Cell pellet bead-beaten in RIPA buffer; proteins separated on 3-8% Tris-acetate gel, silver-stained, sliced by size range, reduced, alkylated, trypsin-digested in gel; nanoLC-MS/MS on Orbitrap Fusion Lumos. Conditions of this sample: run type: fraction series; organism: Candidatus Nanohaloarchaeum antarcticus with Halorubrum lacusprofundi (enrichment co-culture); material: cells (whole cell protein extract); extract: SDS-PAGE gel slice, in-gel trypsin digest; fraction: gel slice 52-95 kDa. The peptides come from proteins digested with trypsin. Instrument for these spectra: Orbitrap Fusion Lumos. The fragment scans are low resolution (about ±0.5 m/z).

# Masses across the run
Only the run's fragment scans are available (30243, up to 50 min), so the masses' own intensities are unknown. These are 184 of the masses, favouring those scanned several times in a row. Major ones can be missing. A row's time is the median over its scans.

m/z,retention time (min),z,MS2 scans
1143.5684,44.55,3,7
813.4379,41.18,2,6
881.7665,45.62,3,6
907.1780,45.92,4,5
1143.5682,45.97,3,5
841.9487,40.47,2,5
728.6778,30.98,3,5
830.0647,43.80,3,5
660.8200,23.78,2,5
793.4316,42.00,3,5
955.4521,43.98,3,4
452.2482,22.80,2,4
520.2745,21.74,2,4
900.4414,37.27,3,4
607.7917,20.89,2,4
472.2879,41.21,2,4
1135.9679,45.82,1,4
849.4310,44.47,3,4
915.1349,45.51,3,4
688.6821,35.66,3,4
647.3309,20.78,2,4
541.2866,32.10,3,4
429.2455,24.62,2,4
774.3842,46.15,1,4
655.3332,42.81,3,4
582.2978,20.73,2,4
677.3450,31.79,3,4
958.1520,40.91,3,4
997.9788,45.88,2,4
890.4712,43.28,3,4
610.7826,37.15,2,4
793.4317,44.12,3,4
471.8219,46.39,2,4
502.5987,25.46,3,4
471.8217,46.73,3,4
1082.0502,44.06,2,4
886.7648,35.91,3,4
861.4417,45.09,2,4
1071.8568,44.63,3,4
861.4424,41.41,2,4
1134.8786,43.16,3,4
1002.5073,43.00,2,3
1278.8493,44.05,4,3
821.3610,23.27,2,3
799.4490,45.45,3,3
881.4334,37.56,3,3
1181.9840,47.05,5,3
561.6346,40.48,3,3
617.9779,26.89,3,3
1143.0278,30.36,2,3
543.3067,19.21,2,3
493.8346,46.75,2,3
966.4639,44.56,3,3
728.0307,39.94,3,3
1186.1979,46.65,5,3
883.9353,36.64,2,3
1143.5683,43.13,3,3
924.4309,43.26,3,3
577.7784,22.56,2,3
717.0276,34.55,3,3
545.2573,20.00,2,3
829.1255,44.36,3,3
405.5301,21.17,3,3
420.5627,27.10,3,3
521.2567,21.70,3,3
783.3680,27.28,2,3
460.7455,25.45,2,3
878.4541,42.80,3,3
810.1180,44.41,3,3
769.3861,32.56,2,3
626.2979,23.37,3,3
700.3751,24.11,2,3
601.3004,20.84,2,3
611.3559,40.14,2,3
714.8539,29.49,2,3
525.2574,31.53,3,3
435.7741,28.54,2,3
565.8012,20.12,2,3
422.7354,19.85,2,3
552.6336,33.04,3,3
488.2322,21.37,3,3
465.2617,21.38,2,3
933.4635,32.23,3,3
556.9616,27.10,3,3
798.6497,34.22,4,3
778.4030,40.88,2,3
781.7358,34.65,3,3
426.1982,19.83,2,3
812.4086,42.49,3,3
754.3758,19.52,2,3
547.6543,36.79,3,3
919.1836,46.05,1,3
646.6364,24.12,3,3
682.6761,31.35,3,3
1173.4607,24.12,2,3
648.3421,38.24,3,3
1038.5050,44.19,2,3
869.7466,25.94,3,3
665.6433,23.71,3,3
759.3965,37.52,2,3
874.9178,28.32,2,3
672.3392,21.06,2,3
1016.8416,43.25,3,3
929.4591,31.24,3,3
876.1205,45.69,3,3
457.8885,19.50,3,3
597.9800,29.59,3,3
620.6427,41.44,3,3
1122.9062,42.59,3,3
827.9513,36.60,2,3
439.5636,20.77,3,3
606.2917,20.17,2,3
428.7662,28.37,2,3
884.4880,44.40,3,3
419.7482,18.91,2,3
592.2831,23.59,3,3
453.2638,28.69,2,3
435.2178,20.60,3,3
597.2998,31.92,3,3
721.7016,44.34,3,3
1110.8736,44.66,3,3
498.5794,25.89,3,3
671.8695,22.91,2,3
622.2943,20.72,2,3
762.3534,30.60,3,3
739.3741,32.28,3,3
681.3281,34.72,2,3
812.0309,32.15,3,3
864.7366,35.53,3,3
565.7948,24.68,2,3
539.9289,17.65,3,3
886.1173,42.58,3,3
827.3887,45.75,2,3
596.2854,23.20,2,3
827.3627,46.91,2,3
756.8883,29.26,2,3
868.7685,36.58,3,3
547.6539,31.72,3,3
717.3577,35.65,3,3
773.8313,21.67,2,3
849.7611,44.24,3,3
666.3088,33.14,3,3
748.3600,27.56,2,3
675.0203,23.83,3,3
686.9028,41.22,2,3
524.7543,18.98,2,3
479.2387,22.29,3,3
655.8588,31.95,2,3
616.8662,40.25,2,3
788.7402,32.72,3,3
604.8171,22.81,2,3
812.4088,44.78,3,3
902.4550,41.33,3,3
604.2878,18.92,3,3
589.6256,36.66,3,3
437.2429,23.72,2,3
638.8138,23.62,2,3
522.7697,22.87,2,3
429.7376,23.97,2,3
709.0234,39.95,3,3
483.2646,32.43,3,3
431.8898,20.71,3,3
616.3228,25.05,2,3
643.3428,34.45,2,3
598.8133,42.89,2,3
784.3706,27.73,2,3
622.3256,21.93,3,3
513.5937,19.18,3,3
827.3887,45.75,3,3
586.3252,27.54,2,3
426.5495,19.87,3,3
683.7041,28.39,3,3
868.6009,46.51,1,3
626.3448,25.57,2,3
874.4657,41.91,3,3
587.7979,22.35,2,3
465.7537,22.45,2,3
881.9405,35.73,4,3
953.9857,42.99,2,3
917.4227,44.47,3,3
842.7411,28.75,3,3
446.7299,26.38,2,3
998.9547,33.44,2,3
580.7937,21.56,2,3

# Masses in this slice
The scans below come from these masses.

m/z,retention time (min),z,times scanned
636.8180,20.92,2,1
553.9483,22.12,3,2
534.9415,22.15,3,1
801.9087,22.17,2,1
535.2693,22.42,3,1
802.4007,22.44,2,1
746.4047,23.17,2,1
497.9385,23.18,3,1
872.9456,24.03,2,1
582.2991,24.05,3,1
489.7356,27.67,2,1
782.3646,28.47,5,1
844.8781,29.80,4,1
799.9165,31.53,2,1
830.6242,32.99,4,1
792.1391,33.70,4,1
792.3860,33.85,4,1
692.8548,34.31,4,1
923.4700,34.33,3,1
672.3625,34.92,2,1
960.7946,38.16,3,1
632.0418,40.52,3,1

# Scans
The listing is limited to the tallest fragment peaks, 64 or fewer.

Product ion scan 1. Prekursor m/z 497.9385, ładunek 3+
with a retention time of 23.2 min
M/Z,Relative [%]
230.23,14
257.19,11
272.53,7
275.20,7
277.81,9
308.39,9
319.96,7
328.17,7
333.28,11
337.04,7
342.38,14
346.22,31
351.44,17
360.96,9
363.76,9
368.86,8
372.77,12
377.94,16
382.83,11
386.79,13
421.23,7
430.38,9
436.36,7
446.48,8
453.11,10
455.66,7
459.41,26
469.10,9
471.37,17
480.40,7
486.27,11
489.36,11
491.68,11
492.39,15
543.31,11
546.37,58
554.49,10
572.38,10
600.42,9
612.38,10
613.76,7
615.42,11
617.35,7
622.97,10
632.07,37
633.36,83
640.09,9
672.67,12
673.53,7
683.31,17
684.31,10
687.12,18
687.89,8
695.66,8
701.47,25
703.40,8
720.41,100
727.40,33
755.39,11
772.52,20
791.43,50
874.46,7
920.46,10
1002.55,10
Call: TQKLTEASSSLAQK (99%)
Peak assignments: 275.20 -> y2 +QK | 346.22 -> y3 +A | 459.41 -> y4 +L | 546.37 -> y5 +S | 633.36 -> y6 +S | 720.41 -> y7 +S | 360.96 -> y7++ | 791.43 -> y8 +A | 920.46 -> y9 +E | 632.07 -> y12++ +KLT | 471.37 -> b4 | 572.38 -> b5 +T | 701.47 -> b6 +E | 351.44 -> b6++ | 772.52 -> b7 +A | 386.79 -> b7++ | 430.38 -> b8++ +S | 257.19 -> y2-H2O | 328.17 -> y3-H2O | 615.42 -> y6-H2O | 703.40 -> y7-NH3 | 687.12 -> y13-H2O++ | 377.94 -> b7-H2O++ | 421.23 -> b8-H2O++ | 600.42 -> b12-H2O++ | 230.23 -> b2 or y4++

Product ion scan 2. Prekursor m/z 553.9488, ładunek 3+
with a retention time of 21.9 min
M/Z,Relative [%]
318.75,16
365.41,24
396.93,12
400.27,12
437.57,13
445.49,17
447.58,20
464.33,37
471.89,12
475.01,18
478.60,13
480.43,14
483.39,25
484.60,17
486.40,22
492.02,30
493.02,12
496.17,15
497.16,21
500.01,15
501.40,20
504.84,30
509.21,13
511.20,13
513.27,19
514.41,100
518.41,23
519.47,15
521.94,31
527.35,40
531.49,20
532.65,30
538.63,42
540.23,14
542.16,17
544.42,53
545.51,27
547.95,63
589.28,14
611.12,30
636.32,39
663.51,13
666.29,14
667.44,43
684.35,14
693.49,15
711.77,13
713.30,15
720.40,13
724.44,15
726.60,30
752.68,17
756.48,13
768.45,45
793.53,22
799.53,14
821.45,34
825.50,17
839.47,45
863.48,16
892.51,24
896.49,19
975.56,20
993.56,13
Call: HAGVVD[+57.0215]GQATIANGHR (80%) or none of these (20%)
Peak assignments: 483.39 -> y4 | 667.44 -> y6 +IA | 768.45 -> y7 +T | 839.47 -> y8 +A | 726.60 -> y14++ | 464.33 -> b5 | 636.32 -> b6 +D[+57.0215] | 318.75 -> b6++ | 693.49 -> b7 +G | 821.45 -> b8 +Q | 892.51 -> b9 +A | 993.56 -> b10 +T | 589.28 -> b12++ +IA | 975.56 -> b10-H2O | 547.95 -> prec-H2O+++

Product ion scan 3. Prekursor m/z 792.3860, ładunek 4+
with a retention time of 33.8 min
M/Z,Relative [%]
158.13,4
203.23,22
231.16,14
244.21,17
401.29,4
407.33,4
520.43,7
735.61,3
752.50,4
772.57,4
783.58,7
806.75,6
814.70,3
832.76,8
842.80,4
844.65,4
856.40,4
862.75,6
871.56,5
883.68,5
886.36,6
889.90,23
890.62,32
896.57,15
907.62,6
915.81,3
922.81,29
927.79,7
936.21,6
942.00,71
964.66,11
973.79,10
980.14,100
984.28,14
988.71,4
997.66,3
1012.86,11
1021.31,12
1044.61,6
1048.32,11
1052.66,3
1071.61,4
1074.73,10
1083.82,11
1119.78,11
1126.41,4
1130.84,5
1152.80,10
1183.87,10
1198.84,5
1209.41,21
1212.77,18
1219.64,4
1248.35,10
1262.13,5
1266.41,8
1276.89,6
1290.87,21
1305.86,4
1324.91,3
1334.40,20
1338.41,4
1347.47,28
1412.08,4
Call: MVLGVGDEEAAKLEERYHQN[+0.9840]GFGDLYPK (95%)
Peak assignments: 244.21 -> y2 +PK | 407.33 -> y3 +Y | 520.43 -> y4 +L | 896.57 -> y8 | 927.79 -> y15++ | 984.28 -> y16++ +L | 1048.32 -> y17++ +K | 1083.82 -> y18++ +A | 1183.87 -> y20++ +EA | 1248.35 -> y21++ +E | 832.76 -> y21+++ | 1305.86 -> y22++ +D | 1334.40 -> y23++ +G | 889.90 -> y23+++ | 922.81 -> y24+++ +V | 1412.08 -> y25++ +G | 942.00 -> y25+++ | 1012.86 -> y27+++ +VL | 231.16 -> b2 +MV | 401.29 -> b4 +LG | 1266.41 -> b23++ | 1074.73 -> y18-H2O++ | 203.23 -> a2

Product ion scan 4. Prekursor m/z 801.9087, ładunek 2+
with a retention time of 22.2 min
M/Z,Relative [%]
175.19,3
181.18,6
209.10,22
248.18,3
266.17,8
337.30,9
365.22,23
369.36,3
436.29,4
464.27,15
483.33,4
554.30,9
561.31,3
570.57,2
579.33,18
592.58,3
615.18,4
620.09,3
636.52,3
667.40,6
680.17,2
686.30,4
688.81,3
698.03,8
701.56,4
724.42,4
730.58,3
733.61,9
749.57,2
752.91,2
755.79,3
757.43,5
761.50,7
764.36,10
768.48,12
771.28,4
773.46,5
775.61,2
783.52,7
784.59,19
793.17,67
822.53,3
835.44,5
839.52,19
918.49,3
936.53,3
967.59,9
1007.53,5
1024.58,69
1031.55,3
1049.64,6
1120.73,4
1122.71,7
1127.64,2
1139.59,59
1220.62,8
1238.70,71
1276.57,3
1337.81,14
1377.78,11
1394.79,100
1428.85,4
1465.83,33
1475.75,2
Call: HAGVVDGQATIANGHR (99%)
Peak assignments: 175.19 -> y1 +R | 369.36 -> y3 +GH | 483.33 -> y4 +N | 554.30 -> y5 +A | 667.40 -> y6 +I | 768.48 -> y7 +T | 839.52 -> y8 +A | 967.59 -> y9 +Q | 1024.58 -> y10 +G | 1139.59 -> y11 +D | 570.57 -> y11++ | 1238.70 -> y12 +V | 620.09 -> y12++ | 1337.81 -> y13 +V | 1394.79 -> y14 +G | 698.03 -> y14++ | 1465.83 -> y15 +A | 733.61 -> y15++ | 209.10 -> b2 +HA | 266.17 -> b3 +G | 365.22 -> b4 +V | 464.27 -> b5 +V | 579.33 -> b6 +D | 764.36 -> b8 +GQ | 835.44 -> b9 +A | 936.53 -> b10 +T | 1049.64 -> b11 +I | 1120.73 -> b12 +A | 1428.85 -> b15 +NGH | 822.53 -> y8-NH3 | 1007.53 -> y10-NH3 | 1220.62 -> y12-H2O | 1377.78 -> y14-NH3 | 724.42 -> y15-H2O++ | 248.18 -> b3-H2O | 561.31 -> b6-H2O | 918.49 -> b10-H2O | 1031.55 -> b11-H2O | 181.18 -> a2 | 337.30 -> a4 | 436.29 -> a5 | 793.17 -> prec-H2O++

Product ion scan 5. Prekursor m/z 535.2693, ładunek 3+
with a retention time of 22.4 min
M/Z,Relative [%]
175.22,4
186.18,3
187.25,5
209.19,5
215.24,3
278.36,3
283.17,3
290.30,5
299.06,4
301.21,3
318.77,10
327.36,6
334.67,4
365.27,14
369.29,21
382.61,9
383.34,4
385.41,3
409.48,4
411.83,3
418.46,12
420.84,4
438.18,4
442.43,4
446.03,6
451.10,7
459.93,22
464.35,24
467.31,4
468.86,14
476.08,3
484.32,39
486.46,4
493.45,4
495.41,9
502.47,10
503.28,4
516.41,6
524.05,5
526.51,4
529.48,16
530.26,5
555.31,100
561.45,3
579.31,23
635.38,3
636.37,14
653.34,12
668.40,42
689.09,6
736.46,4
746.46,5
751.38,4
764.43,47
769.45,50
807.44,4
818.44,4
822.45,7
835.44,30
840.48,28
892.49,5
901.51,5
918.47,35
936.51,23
Relative to scan 4, the neutral mass is about 0.98 Da heavier. The peaks in common include scan 4's b2, b4, b5, b6, b8, b9 and b10.
Call: HAGVVDGQATIANGHR[+0.9840] (55%) or HAGVVDGQATIAN[+0.9840]GHR (40%)
The peaks do not settle the modification site.
Peak assignments (best match): 484.32 -> y4 | 555.31 -> y5 +A | 668.40 -> y6 +I | 769.45 -> y7 +T | 840.48 -> y8 +A | 420.84 -> y8++ | 209.19 -> b2 +HA | 365.27 -> b4 +GV | 464.35 -> b5 +V | 579.31 -> b6 +D | 636.37 -> b7 +G | 318.77 -> b7++ | 764.43 -> b8 +Q | 382.61 -> b8++ | 835.44 -> b9 +A | 418.46 -> b9++ | 936.51 -> b10 +T | 468.86 -> b10++ | 822.45 -> y8-H2O | 818.44 -> b9-NH3 | 918.47 -> b10-H2O | 529.48 -> prec-H2O+++

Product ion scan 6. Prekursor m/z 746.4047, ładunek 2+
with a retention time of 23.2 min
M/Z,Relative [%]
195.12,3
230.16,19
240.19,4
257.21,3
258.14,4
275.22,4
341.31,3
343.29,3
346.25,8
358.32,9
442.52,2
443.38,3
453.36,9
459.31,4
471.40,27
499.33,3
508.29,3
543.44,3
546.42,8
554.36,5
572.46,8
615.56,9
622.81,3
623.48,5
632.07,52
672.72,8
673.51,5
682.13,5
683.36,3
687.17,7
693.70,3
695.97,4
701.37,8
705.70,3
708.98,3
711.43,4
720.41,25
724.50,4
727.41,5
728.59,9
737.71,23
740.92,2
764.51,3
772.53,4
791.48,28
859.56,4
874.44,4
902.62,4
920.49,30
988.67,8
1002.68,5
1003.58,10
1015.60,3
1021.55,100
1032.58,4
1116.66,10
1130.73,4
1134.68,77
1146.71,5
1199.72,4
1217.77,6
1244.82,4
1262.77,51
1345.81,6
Same neutral mass as scan 1, in a different charge state and at about the same time. The peaks in common include that scan's y2, y3, y4, y5, y7, y8, y9 and y12++.
Call: TQKLTEASSSLAQK (99%)
Peak assignments: 275.22 -> y2 +QK | 346.25 -> y3 +A | 459.31 -> y4 +L | 546.42 -> y5 +S | 720.41 -> y7 +SS | 791.48 -> y8 +A | 920.49 -> y9 +E | 1021.55 -> y10 +T | 1134.68 -> y11 +L | 1262.77 -> y12 +K | 632.07 -> y12++ | 695.97 -> y13++ +Q | 230.16 -> b2 +TQ | 358.32 -> b3 +K | 471.40 -> b4 +L | 572.46 -> b5 +T | 701.37 -> b6 +E | 772.53 -> b7 +A | 859.56 -> b8 +S | 1146.71 -> b11 +SSL | 1217.77 -> b12 +A | 1345.81 -> b13 +Q | 257.21 -> y2-H2O | 258.14 -> y2-NH3 | 615.56 -> y6-H2O | 902.62 -> y9-H2O | 1003.58 -> y10-H2O | 1116.66 -> y11-H2O | 1244.82 -> y12-H2O | 341.31 -> b3-NH3 | 453.36 -> b4-H2O | 554.36 -> b5-H2O | 1015.60 -> b10-H2O | 1199.72 -> b12-H2O | 443.38 -> a4 | 737.71 -> prec-H2O++

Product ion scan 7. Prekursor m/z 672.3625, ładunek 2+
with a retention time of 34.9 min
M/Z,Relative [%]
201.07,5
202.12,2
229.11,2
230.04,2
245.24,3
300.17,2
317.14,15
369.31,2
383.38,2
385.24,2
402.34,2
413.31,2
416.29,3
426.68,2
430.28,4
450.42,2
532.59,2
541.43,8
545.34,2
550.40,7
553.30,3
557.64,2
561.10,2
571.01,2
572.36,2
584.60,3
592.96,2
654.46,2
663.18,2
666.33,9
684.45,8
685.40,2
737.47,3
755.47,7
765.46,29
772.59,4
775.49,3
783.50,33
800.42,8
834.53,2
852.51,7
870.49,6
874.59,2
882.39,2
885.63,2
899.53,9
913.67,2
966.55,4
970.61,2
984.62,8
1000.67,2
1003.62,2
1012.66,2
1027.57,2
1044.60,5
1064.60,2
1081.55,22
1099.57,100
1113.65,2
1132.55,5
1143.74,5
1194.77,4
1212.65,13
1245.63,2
Call: EAVDRLVSNDLL (99%)
Peak assignments: 245.24 -> y2 +LL | 1044.60 -> y9 | 1143.74 -> y10 +V | 201.07 -> b2 +EA | 300.17 -> b3 +V | 684.45 -> b6 +DRL | 783.50 -> b7 +V | 870.49 -> b8 +S | 984.62 -> b9 +N | 1099.57 -> b10 +D | 1212.65 -> b11 +L | 553.30 -> b5-H2O | 666.33 -> b6-H2O | 765.46 -> b7-H2O | 852.51 -> b8-H2O | 966.55 -> b9-H2O | 1081.55 -> b10-H2O | 1194.77 -> b11-H2O | 685.40 -> b6 13C

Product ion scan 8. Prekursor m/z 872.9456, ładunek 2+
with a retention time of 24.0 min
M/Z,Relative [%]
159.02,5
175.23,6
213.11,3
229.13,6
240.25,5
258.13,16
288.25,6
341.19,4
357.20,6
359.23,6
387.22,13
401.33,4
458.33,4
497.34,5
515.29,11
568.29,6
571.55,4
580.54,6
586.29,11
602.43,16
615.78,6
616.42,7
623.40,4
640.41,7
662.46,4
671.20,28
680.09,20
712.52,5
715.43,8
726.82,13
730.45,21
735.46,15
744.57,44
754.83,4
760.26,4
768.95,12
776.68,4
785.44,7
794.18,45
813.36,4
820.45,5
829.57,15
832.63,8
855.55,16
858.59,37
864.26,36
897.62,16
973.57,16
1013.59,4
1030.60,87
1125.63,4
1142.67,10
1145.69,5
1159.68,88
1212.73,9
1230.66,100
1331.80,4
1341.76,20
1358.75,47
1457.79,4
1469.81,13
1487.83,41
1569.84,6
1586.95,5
Call: SAVEQAEGDKQSNIIR (99%)
Peak assignments: 175.23 -> y1 +R | 288.25 -> y2 +I | 401.33 -> y3 +I | 602.43 -> y5 +SN | 730.45 -> y6 +Q | 858.59 -> y7 +K | 973.57 -> y8 +D | 1030.60 -> y9 +G | 1159.68 -> y10 +E | 580.54 -> y10++ | 1230.66 -> y11 +A | 1358.75 -> y12 +Q | 680.09 -> y12++ | 1487.83 -> y13 +E | 744.57 -> y13++ | 1586.95 -> y14 +V | 794.18 -> y14++ | 829.57 -> y15++ +A | 159.02 -> b2 +SA | 258.13 -> b3 +V | 387.22 -> b4 +E | 586.29 -> b6 +QA | 715.43 -> b7 +E | 1457.79 -> b14 | 712.52 -> y6-H2O | 1013.59 -> y9-NH3 | 1142.67 -> y10-NH3 | 1341.76 -> y12-NH3 | 1469.81 -> y13-H2O | 735.46 -> y13-H2O++ | 1569.84 -> y14-NH3 | 820.45 -> y15-H2O++ | 240.25 -> b3-H2O | 568.29 -> b6-H2O | 1125.63 -> b11-H2O | 359.23 -> a4 | 515.29 -> b5 or y4 | 1212.73 -> y11-H2O or b12-H2O | 864.26 -> prec-H2O++

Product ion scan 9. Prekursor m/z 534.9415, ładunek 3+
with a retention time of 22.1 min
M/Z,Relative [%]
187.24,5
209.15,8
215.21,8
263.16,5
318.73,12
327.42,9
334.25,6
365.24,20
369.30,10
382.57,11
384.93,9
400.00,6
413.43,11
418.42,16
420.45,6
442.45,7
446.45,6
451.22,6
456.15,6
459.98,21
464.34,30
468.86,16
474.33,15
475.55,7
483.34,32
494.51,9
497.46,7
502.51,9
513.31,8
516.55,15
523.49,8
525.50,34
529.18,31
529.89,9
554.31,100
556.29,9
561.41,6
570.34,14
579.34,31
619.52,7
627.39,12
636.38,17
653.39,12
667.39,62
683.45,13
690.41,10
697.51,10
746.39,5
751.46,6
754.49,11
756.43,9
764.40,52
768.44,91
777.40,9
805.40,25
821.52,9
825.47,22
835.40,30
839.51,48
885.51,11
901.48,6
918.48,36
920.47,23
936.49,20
The same neutral mass as scan 4, at another charge and at about the same time. Shared peaks include that scan's b10, y3, y4, y5, y6, y7, y8 and y11++.
Call: HAGVVDGQATIANGHR (99%)
Peak assignments: 369.30 -> y3 +GHR | 483.34 -> y4 +N | 554.31 -> y5 +A | 667.39 -> y6 +I | 334.25 -> y6++ | 768.44 -> y7 +T | 384.93 -> y7++ | 839.51 -> y8 +A | 420.45 -> y8++ | 570.34 -> y11++ +DGQ | 209.15 -> b2 +HA | 365.24 -> b4 +GV | 464.34 -> b5 +V | 579.34 -> b6 +D | 636.38 -> b7 +G | 318.73 -> b7++ | 764.40 -> b8 +Q | 835.40 -> b9 +A | 418.42 -> b9++ | 936.49 -> b10 +T | 468.86 -> b10++ | 525.50 -> b11++ +I | 751.46 -> y7-NH3 | 821.52 -> y8-H2O | 746.39 -> b8-H2O | 918.48 -> b10-H2O | 516.55 -> b11-H2O++ | 529.18 -> prec-H2O+++

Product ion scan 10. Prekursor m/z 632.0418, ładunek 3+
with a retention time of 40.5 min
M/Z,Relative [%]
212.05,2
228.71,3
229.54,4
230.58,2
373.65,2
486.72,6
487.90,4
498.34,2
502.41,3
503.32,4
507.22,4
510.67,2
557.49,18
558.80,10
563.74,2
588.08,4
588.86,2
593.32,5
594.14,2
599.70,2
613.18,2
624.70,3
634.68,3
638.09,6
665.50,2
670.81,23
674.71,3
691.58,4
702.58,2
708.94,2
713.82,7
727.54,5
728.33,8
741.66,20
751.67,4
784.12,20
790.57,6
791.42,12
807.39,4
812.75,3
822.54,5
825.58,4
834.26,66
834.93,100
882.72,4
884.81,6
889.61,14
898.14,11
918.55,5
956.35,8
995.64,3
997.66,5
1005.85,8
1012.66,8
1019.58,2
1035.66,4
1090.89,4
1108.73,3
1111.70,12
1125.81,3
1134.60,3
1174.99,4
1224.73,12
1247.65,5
Call: VQSVVDRLDVLIALTPR (99%)
Peak assignments: 557.49 -> y5 | 670.81 -> y6 +I | 882.72 -> y8 +VL | 997.66 -> y9 +D | 691.58 -> y12++ +DRL | 790.57 -> y14++ +VV | 834.26 -> y15++ +S | 898.14 -> y16++ +Q | 1012.66 -> b9 | 1111.70 -> b10 +V | 1224.73 -> b11 +L | 613.18 -> b11++

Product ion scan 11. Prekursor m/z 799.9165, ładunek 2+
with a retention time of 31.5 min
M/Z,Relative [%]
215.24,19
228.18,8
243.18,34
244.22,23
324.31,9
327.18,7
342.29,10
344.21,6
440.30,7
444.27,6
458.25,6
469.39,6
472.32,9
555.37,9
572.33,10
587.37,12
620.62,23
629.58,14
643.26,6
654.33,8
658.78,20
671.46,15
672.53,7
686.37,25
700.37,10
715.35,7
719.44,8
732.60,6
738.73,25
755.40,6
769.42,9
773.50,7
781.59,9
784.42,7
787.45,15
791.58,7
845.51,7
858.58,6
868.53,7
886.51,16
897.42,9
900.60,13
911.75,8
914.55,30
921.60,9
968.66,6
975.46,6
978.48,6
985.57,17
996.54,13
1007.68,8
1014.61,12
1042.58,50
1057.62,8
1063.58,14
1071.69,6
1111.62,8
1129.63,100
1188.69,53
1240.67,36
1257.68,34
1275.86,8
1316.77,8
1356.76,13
Call: ELVQSGALDVDEVPK (99%)
Peak assignments: 244.22 -> y2 +PK | 472.32 -> y4 +EV | 587.37 -> y5 +D | 686.37 -> y6 +V | 914.55 -> y8 +LD | 985.57 -> y9 +A | 1042.58 -> y10 +G | 1129.63 -> y11 +S | 1257.68 -> y12 +Q | 629.58 -> y12++ | 1356.76 -> y13 +V | 243.18 -> b2 +EL | 342.29 -> b3 +V | 784.42 -> y7-NH3 | 897.42 -> y8-NH3 | 968.66 -> y9-NH3 | 1111.62 -> y11-H2O | 1240.67 -> y12-NH3 | 324.31 -> b3-H2O | 215.24 -> a2

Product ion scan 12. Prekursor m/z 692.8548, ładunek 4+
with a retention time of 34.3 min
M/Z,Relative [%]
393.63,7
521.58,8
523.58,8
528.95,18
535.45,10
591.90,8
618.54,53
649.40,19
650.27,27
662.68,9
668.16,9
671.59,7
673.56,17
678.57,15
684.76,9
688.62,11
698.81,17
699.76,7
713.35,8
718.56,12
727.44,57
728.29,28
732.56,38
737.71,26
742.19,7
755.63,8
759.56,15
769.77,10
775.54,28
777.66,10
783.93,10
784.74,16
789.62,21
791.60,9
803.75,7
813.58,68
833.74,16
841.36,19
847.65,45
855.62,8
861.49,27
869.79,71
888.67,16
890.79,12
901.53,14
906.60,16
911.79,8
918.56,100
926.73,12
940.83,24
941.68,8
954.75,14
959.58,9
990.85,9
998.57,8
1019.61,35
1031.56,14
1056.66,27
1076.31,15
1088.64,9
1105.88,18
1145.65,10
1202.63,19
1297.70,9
Call: TRKDGDPVEALDVGLGGGLGENPQFAR (99%)
Peak assignments: 393.63 -> y3 +FAR | 521.58 -> y4 +Q | 618.54 -> y5 +P | 732.56 -> y6 +N | 861.49 -> y7 +E | 918.56 -> y8 +G | 1031.56 -> y9 +L | 1088.64 -> y10 +G | 1145.65 -> y11 +G | 1202.63 -> y12 +G | 673.56 -> b6 | 998.57 -> b9 +PVE | 535.45 -> b10++ +A | 591.90 -> b11++ +L | 727.44 -> b14++ +DVG | 783.93 -> b15++ +L | 841.36 -> b17++ +GG | 954.75 -> b20++ +GLG | 1076.31 -> b22++ +EN | 901.53 -> y8-NH3 | 803.75 -> b16-H2O++ | 649.40 -> b12++ or y13-H2O++ | 869.79 -> b18++ or b8 | 1297.70 -> b12 or b26++ | 688.62 -> prec-H2O++++

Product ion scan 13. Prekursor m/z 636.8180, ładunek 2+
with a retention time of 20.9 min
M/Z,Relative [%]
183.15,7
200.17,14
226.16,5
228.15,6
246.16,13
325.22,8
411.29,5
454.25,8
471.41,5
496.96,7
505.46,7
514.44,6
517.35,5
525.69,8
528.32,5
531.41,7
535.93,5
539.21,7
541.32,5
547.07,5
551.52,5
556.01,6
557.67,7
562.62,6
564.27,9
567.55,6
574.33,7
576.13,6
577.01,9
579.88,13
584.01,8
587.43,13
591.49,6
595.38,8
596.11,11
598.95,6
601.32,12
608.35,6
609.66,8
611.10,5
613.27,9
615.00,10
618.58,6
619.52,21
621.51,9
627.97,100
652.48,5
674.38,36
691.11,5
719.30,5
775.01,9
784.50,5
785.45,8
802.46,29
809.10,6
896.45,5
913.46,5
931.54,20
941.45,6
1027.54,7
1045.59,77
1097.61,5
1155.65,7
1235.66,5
Call: QVNEQSNNIAR (99%)
Peak assignments: 246.16 -> y2 +AR | 587.43 -> y5 +NNI | 674.38 -> y6 +S | 802.46 -> y7 +Q | 931.54 -> y8 +E | 1045.59 -> y9 +N | 471.41 -> b4 | 784.50 -> y7-H2O | 785.45 -> y7-NH3 | 913.46 -> y8-H2O | 325.22 -> b3-NH3 | 454.25 -> b4-NH3 | 896.45 -> b8-H2O | 200.17 -> a2 | 627.97 -> prec-H2O++

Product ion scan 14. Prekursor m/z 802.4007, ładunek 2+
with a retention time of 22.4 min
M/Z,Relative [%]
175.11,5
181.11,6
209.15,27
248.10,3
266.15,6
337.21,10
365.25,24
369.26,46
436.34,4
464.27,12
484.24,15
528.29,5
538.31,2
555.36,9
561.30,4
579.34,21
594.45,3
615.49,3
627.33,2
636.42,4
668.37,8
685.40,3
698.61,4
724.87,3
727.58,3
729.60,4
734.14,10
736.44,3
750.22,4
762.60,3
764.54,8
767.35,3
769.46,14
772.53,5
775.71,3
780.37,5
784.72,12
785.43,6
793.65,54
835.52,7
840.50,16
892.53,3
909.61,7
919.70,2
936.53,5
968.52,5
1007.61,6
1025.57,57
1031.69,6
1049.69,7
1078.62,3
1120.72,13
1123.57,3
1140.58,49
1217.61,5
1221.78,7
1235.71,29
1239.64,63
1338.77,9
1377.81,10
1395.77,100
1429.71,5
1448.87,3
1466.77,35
Relative to scan 4, the neutral mass is about 0.98 Da heavier. The peaks in common include that scan's b6, b8, b9, b10, b11, b12, y1 and y3.
Call: HAGVVDGQATIAN[+0.9840]GHR (99%)
Peak assignments: 175.11 -> y1 +R | 369.26 -> y3 +GH | 484.24 -> y4 +N[+0.9840] | 555.36 -> y5 +A | 668.37 -> y6 +I | 769.46 -> y7 +T | 840.50 -> y8 +A | 968.52 -> y9 +Q | 1025.57 -> y10 +G | 1140.58 -> y11 +D | 1239.64 -> y12 +V | 1338.77 -> y13 +V | 1395.77 -> y14 +G | 698.61 -> y14++ | 1466.77 -> y15 +A | 734.14 -> y15++ | 209.15 -> b2 +HA | 266.15 -> b3 +G | 365.25 -> b4 +V | 464.27 -> b5 +V | 579.34 -> b6 +D | 636.42 -> b7 +G | 764.54 -> b8 +Q | 835.52 -> b9 +A | 936.53 -> b10 +T | 1049.69 -> b11 +I | 1120.72 -> b12 +A | 1235.71 -> b13 +N[+0.9840] | 1429.71 -> b15 +GH | 538.31 -> y5-NH3 | 1007.61 -> y10-H2O | 1123.57 -> y11-NH3 | 1221.78 -> y12-H2O | 1377.81 -> y14-H2O | 1448.87 -> y15-H2O | 248.10 -> b3-H2O | 561.30 -> b6-H2O | 1031.69 -> b11-H2O | 1217.61 -> b13-H2O | 181.11 -> a2 | 337.21 -> a4 | 436.34 -> a5 | 736.44 -> a8 | 793.65 -> prec-H2O++

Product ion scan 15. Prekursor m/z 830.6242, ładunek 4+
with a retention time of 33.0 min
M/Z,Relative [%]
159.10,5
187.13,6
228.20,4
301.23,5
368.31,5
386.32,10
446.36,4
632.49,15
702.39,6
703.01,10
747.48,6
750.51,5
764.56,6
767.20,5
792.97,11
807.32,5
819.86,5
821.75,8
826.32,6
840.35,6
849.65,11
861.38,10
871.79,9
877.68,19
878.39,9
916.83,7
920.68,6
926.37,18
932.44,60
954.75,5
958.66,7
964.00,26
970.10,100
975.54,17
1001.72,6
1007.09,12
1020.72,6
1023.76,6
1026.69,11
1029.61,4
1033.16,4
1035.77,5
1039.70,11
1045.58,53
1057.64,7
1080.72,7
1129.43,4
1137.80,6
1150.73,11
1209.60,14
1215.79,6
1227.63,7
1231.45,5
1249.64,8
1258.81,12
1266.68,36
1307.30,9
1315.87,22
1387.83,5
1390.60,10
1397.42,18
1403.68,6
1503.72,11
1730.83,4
Call: GEGGILYNSEGERFMFEHGYANNDGELASR (99%)
Peak assignments: 446.36 -> y4 | 632.49 -> y6 +GE | 747.48 -> y7 +D | 861.38 -> y8 +N | 975.54 -> y9 +N | 1209.60 -> y11 +YA | 1266.68 -> y12 +G | 1403.68 -> y13 +H | 702.39 -> y13++ | 840.35 -> y15++ +FE | 1057.64 -> y18++ +RFM | 1150.73 -> y20++ +GE | 1258.81 -> y22++ +SE | 1315.87 -> y23++ +N | 877.68 -> y23+++ | 1397.42 -> y24++ +Y | 1045.58 -> y28+++ | 187.13 -> b2 +GE | 301.23 -> b4 +GG | 1137.80 -> b20++ | 1029.61 -> y10-NH3 | 159.10 -> a2 | 386.32 -> a5 | 871.79 -> y23-H2O+++ or y23-NH3+++ | 826.32 -> prec-H2O++++

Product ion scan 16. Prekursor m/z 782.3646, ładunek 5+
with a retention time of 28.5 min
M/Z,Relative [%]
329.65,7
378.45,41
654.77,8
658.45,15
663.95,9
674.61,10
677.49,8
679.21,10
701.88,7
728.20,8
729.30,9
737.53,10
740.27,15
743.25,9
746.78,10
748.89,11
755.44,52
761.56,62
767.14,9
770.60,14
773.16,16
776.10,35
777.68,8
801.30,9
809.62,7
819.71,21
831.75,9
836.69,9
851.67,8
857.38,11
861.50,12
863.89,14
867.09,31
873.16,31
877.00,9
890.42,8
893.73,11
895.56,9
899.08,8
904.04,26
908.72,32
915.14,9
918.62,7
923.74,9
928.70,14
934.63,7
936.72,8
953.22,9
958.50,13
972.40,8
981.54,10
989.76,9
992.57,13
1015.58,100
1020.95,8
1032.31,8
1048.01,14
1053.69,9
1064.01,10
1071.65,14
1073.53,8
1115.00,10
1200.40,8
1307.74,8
Call: unknown

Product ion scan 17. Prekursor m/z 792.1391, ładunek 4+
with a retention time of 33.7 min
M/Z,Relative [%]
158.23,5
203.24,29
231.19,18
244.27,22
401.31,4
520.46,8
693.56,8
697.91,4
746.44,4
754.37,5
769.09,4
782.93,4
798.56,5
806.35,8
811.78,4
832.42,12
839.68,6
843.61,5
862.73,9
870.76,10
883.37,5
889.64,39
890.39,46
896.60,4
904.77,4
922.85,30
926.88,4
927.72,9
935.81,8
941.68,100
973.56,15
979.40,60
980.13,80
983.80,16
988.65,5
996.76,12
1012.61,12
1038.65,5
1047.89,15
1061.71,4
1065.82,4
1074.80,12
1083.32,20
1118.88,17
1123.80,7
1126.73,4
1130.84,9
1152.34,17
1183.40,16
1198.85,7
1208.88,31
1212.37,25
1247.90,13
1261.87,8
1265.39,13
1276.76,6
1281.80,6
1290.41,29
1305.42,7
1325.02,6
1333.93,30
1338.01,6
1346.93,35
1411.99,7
Relative to scan 3, the neutral mass is about 0.99 Da lighter. Shared peaks include that scan's y21+++, y22++, y23++, y23+++, y24+++, y25++, y25+++ and y27+++.
Call: MVLGVGDEEAAKLEERYHQNGFGDLYPK (98%)
Peak assignments: 244.27 -> y2 +PK | 520.46 -> y4 +LY | 896.60 -> y8 | 862.73 -> y14++ | 926.88 -> y15++ +E | 983.80 -> y16++ +L | 1047.89 -> y17++ +K | 1083.32 -> y18++ +A | 1118.88 -> y19++ +A | 1183.40 -> y20++ +E | 1247.90 -> y21++ +E | 832.42 -> y21+++ | 1305.42 -> y22++ +D | 870.76 -> y22+++ | 1333.93 -> y23++ +G | 889.64 -> y23+++ | 922.85 -> y24+++ +V | 1411.99 -> y25++ +G | 941.68 -> y25+++ | 979.40 -> y26+++ +L | 1012.61 -> y27+++ +V | 231.19 -> b2 +MV | 401.31 -> b4 +LG | 1038.65 -> y17-H2O++ | 1126.73 -> b20-H2O++ | 203.24 -> a2

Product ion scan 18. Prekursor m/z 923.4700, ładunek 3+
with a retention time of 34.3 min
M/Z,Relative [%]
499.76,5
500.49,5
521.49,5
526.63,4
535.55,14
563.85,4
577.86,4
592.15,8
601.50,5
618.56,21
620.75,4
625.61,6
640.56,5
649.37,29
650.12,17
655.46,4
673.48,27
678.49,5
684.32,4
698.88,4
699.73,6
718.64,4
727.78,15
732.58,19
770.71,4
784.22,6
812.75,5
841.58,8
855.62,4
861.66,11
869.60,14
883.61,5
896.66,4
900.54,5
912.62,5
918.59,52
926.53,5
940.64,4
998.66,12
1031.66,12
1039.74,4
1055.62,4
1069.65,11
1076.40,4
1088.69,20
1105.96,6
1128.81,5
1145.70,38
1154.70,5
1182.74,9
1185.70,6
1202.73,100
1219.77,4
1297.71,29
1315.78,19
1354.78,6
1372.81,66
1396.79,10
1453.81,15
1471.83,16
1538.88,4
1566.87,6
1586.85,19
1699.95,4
Same neutral mass as scan 12, at another charge and at about the same time. Shared peaks include that scan's y5, y6, y7, y8, y9, y10, y11 and y12.
Call: TRKDGDPVEALDVGLGGGLGENPQFAR (99%)
Peak assignments: 521.49 -> y4 | 618.56 -> y5 +P | 732.58 -> y6 +N | 861.66 -> y7 +E | 918.59 -> y8 +G | 1031.66 -> y9 +L | 1088.69 -> y10 +G | 1145.70 -> y11 +G | 1202.73 -> y12 +G | 1315.78 -> y13 +L | 1372.81 -> y14 +G | 1471.83 -> y15 +V | 1586.85 -> y16 +D | 1699.95 -> y17 +L | 673.48 -> b6 | 998.66 -> b9 +PVE | 1069.65 -> b10 +A | 535.55 -> b10++ | 1182.74 -> b11 +L | 1396.79 -> b13 +DV | 1453.81 -> b14 +G | 1566.87 -> b15 +L | 784.22 -> b15++ | 812.75 -> b16++ +G | 1076.40 -> b22++ | 601.50 -> y5-NH3 | 900.54 -> y8-H2O | 1185.70 -> y12-NH3 | 1354.78 -> y14-H2O | 1039.74 -> y21-H2O++ | 655.46 -> b6-H2O | 718.64 -> b14-H2O++ | 1154.70 -> a11 | 649.37 -> b12++ or y13-H2O++ | 727.78 -> b14++ or y15-H2O++ | 869.60 -> b8 or b18++ | 1297.71 -> b12 or b26++

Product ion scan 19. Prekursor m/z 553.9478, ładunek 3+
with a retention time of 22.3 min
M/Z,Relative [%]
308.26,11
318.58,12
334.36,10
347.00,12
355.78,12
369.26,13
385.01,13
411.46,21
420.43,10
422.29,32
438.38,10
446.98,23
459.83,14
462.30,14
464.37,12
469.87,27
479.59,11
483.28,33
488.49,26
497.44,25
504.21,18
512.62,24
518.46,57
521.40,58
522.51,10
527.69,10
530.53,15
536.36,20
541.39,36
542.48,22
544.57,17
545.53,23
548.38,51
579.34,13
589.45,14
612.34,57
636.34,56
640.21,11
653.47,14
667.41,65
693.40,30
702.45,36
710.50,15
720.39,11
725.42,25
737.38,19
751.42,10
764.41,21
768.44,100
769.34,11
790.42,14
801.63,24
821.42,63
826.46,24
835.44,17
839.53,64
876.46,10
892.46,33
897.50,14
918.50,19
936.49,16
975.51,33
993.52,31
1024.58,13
Call: H[+57.0215]AGVVDGQATIANGHR (35%) or [+57.0215]-HAGVVDGQATIANGHR (30%) or none of these (35%)
The peaks do not settle the modification site.
Peak assignments (best match): 369.26 -> y3 +GHR | 483.28 -> y4 +N | 667.41 -> y6 +IA | 334.36 -> y6++ | 768.44 -> y7 +T | 839.53 -> y8 +A | 420.43 -> y8++ | 1024.58 -> y10 +GQ | 422.29 -> b4 | 521.40 -> b5 +V | 636.34 -> b6 +D | 693.40 -> b7 +G | 821.42 -> b8 +Q | 892.46 -> b9 +A | 993.52 -> b10 +T | 497.44 -> b10++ | 589.45 -> b12++ +IA | 751.42 -> y7-NH3 | 975.51 -> b10-H2O | 411.46 -> b8++ or y8-H2O++ | 446.98 -> b9++ or y13+++ | 548.38 -> prec-H2O+++ | 522.51 -> b5 13C | 769.34 -> y7 13C

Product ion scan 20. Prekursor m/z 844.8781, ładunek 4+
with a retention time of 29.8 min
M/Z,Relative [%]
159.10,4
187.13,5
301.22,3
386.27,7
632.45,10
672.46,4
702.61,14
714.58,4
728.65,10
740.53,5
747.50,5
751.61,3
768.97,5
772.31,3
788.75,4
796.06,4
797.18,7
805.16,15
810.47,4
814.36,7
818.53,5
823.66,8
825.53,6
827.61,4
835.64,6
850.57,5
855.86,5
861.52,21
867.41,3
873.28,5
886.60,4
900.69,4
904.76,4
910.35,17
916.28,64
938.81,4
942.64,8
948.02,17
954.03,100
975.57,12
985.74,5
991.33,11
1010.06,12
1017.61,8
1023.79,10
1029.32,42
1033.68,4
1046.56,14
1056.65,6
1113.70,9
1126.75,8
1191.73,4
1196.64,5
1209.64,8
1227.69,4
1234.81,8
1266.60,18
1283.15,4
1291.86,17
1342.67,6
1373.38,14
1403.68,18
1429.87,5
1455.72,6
Call: GEGGILYNSEGERFM[+57.0215]FEHGYANNDGELASR (10%) or GEGGILYNSEGE[+57.0215]RFMFEHGYANNDGELASR (10%) or GEGGILYNSE[+57.0215]GERFMFEHGYANNDGELASR (5%) or GEGGILYNSEGERFMFE[+57.0215]HGYANNDGELASR (5%) or none of these (70%)
The peaks do not settle the modification site.
Peak assignments (best match): 632.45 -> y6 | 747.50 -> y7 +D | 861.52 -> y8 +N | 975.57 -> y9 +N | 1046.56 -> y10 +A | 1209.64 -> y11 +Y | 1266.60 -> y12 +G | 1403.68 -> y13 +H | 702.61 -> y13++ | 187.13 -> b2 +GE | 301.22 -> b4 +GG | 1373.38 -> b24++ | 1234.81 -> y21-H2O++ | 159.10 -> a2 | 386.27 -> a5

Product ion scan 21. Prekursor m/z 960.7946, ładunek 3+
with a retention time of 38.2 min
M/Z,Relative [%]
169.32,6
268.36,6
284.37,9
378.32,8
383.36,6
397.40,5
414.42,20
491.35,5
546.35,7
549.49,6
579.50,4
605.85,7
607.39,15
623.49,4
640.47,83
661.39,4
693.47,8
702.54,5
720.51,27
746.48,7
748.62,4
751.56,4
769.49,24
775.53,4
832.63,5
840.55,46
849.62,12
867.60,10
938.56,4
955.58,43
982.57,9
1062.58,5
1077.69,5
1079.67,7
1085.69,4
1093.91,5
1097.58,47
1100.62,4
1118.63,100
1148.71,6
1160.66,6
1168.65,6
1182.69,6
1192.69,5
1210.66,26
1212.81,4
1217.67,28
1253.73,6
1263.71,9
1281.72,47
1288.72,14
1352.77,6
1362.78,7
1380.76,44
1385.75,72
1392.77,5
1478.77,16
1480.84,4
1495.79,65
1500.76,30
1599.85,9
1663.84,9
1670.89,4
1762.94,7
Call: DHTGPVIFDDLAVDPAVYDAEPEPAAR (98%)
Peak assignments: 414.42 -> y4 | 640.47 -> y6 +PE | 769.49 -> y7 +E | 840.55 -> y8 +A | 955.58 -> y9 +D | 1118.63 -> y10 +Y | 1217.67 -> y11 +V | 1288.72 -> y12 +A | 1385.75 -> y13 +P | 693.47 -> y13++ | 1500.76 -> y14 +D | 1599.85 -> y15 +V | 1670.89 -> y16 +A | 607.39 -> b6 | 720.51 -> b7 +I | 867.60 -> b8 +F | 982.57 -> b9 +D | 1097.58 -> b10 +D | 549.49 -> b10++ | 1210.66 -> b11 +L | 605.85 -> b11++ | 1281.72 -> b12 +A | 1380.76 -> b13 +V | 1495.79 -> b14 +D | 748.62 -> b14++ | 1663.84 -> b16 +PA | 832.63 -> b16++ | 1762.94 -> b17 +V | 397.40 -> y4-NH3 | 623.49 -> y6-NH3 | 938.56 -> y9-NH3 | 1100.62 -> y10-H2O | 702.54 -> b7-H2O | 849.62 -> b8-H2O | 1079.67 -> b10-H2O | 1192.69 -> b11-H2O | 1263.71 -> b12-H2O | 1362.78 -> b13-H2O | 1160.66 -> b22-H2O++ | 383.36 -> a4 | 1182.69 -> a11 | 1253.73 -> a12

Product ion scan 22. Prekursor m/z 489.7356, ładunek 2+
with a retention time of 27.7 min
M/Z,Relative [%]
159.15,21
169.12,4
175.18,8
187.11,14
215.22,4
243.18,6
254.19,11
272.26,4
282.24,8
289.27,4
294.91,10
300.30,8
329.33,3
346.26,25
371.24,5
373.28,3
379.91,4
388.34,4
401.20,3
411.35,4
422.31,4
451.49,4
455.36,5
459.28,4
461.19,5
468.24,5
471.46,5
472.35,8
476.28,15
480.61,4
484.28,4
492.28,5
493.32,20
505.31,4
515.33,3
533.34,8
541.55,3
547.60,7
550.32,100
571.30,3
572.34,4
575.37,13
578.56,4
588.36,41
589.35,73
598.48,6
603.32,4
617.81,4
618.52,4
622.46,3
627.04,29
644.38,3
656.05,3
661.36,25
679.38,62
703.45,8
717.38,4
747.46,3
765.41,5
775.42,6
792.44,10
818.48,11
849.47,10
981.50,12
Call: EGLEGFGNR (99%)
Peak assignments: 175.18 -> y1 +R | 289.27 -> y2 +N | 346.26 -> y3 +G | 493.32 -> y4 +F | 550.32 -> y5 +G | 679.38 -> y6 +E | 792.44 -> y7 +L | 849.47 -> y8 +G | 187.11 -> b2 +EG | 300.30 -> b3 +L | 476.28 -> y4-NH3 | 533.34 -> y5-NH3 | 661.36 -> y6-H2O | 775.42 -> y7-NH3 | 169.12 -> b2-H2O | 282.24 -> b3-H2O | 468.24 -> b5-H2O | 159.15 -> a2

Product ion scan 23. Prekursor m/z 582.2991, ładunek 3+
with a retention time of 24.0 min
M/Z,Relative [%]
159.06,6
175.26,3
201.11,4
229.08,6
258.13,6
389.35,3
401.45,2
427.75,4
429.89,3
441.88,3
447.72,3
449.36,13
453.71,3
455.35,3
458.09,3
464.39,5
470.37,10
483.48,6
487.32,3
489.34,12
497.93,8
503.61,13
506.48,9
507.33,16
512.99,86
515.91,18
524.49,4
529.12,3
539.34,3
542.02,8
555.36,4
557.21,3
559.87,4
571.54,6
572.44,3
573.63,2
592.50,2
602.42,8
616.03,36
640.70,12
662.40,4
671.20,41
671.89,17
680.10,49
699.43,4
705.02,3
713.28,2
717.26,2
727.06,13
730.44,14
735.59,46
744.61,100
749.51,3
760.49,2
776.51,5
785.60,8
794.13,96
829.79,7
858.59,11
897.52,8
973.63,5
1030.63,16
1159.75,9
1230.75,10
The same neutral mass as scan 8, at another charge and at about the same time. The peaks in common include scan 8's y7, y8, y9, y10, y11, y12++, y13++ and y14++.
Call: SAVEQAEGDKQSNIIR (99%)
Peak assignments: 175.26 -> y1 +R | 401.45 -> y3 +II | 602.42 -> y5 +SN | 730.44 -> y6 +Q | 858.59 -> y7 +K | 429.89 -> y7++ | 973.63 -> y8 +D | 1030.63 -> y9 +G | 515.91 -> y9++ | 1159.75 -> y10 +E | 1230.75 -> y11 +A | 680.10 -> y12++ +Q | 744.61 -> y13++ +E | 794.13 -> y14++ +V | 159.06 -> b2 +SA | 735.59 -> y13-H2O++ | 616.03 -> y11++ or b12++

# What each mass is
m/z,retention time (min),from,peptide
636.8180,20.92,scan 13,QVNEQSNNIAR
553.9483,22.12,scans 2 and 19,HAGVVD[+57.0215]GQATIANGHR (uncertain)
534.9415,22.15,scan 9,HAGVVDGQATIANGHR
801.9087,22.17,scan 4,HAGVVDGQATIANGHR
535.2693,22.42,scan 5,HAGVVDGQATIANGHR[+0.9840] (site uncertain)
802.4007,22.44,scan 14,HAGVVDGQATIAN[+0.9840]GHR
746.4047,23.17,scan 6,TQKLTEASSSLAQK
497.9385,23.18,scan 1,TQKLTEASSSLAQK
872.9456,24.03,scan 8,SAVEQAEGDKQSNIIR
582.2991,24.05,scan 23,SAVEQAEGDKQSNIIR
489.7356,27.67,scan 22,EGLEGFGNR
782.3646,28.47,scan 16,unlabelled
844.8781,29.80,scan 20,GEGGILYNSEGERFM[+57.0215]FEHGYANNDGELASR (only a guess)
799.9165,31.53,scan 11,ELVQSGALDVDEVPK
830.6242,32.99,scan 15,GEGGILYNSEGERFMFEHGYANNDGELASR
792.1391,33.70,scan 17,MVLGVGDEEAAKLEERYHQNGFGDLYPK
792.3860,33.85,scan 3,MVLGVGDEEAAKLEERYHQN[+0.9840]GFGDLYPK
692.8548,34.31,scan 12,TRKDGDPVEALDVGLGGGLGENPQFAR
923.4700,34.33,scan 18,TRKDGDPVEALDVGLGGGLGENPQFAR
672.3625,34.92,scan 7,EAVDRLVSNDLL
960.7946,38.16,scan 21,DHTGPVIFDDLAVDPAVYDAEPEPAAR
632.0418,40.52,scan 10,VQSVVDRLDVLIALTPR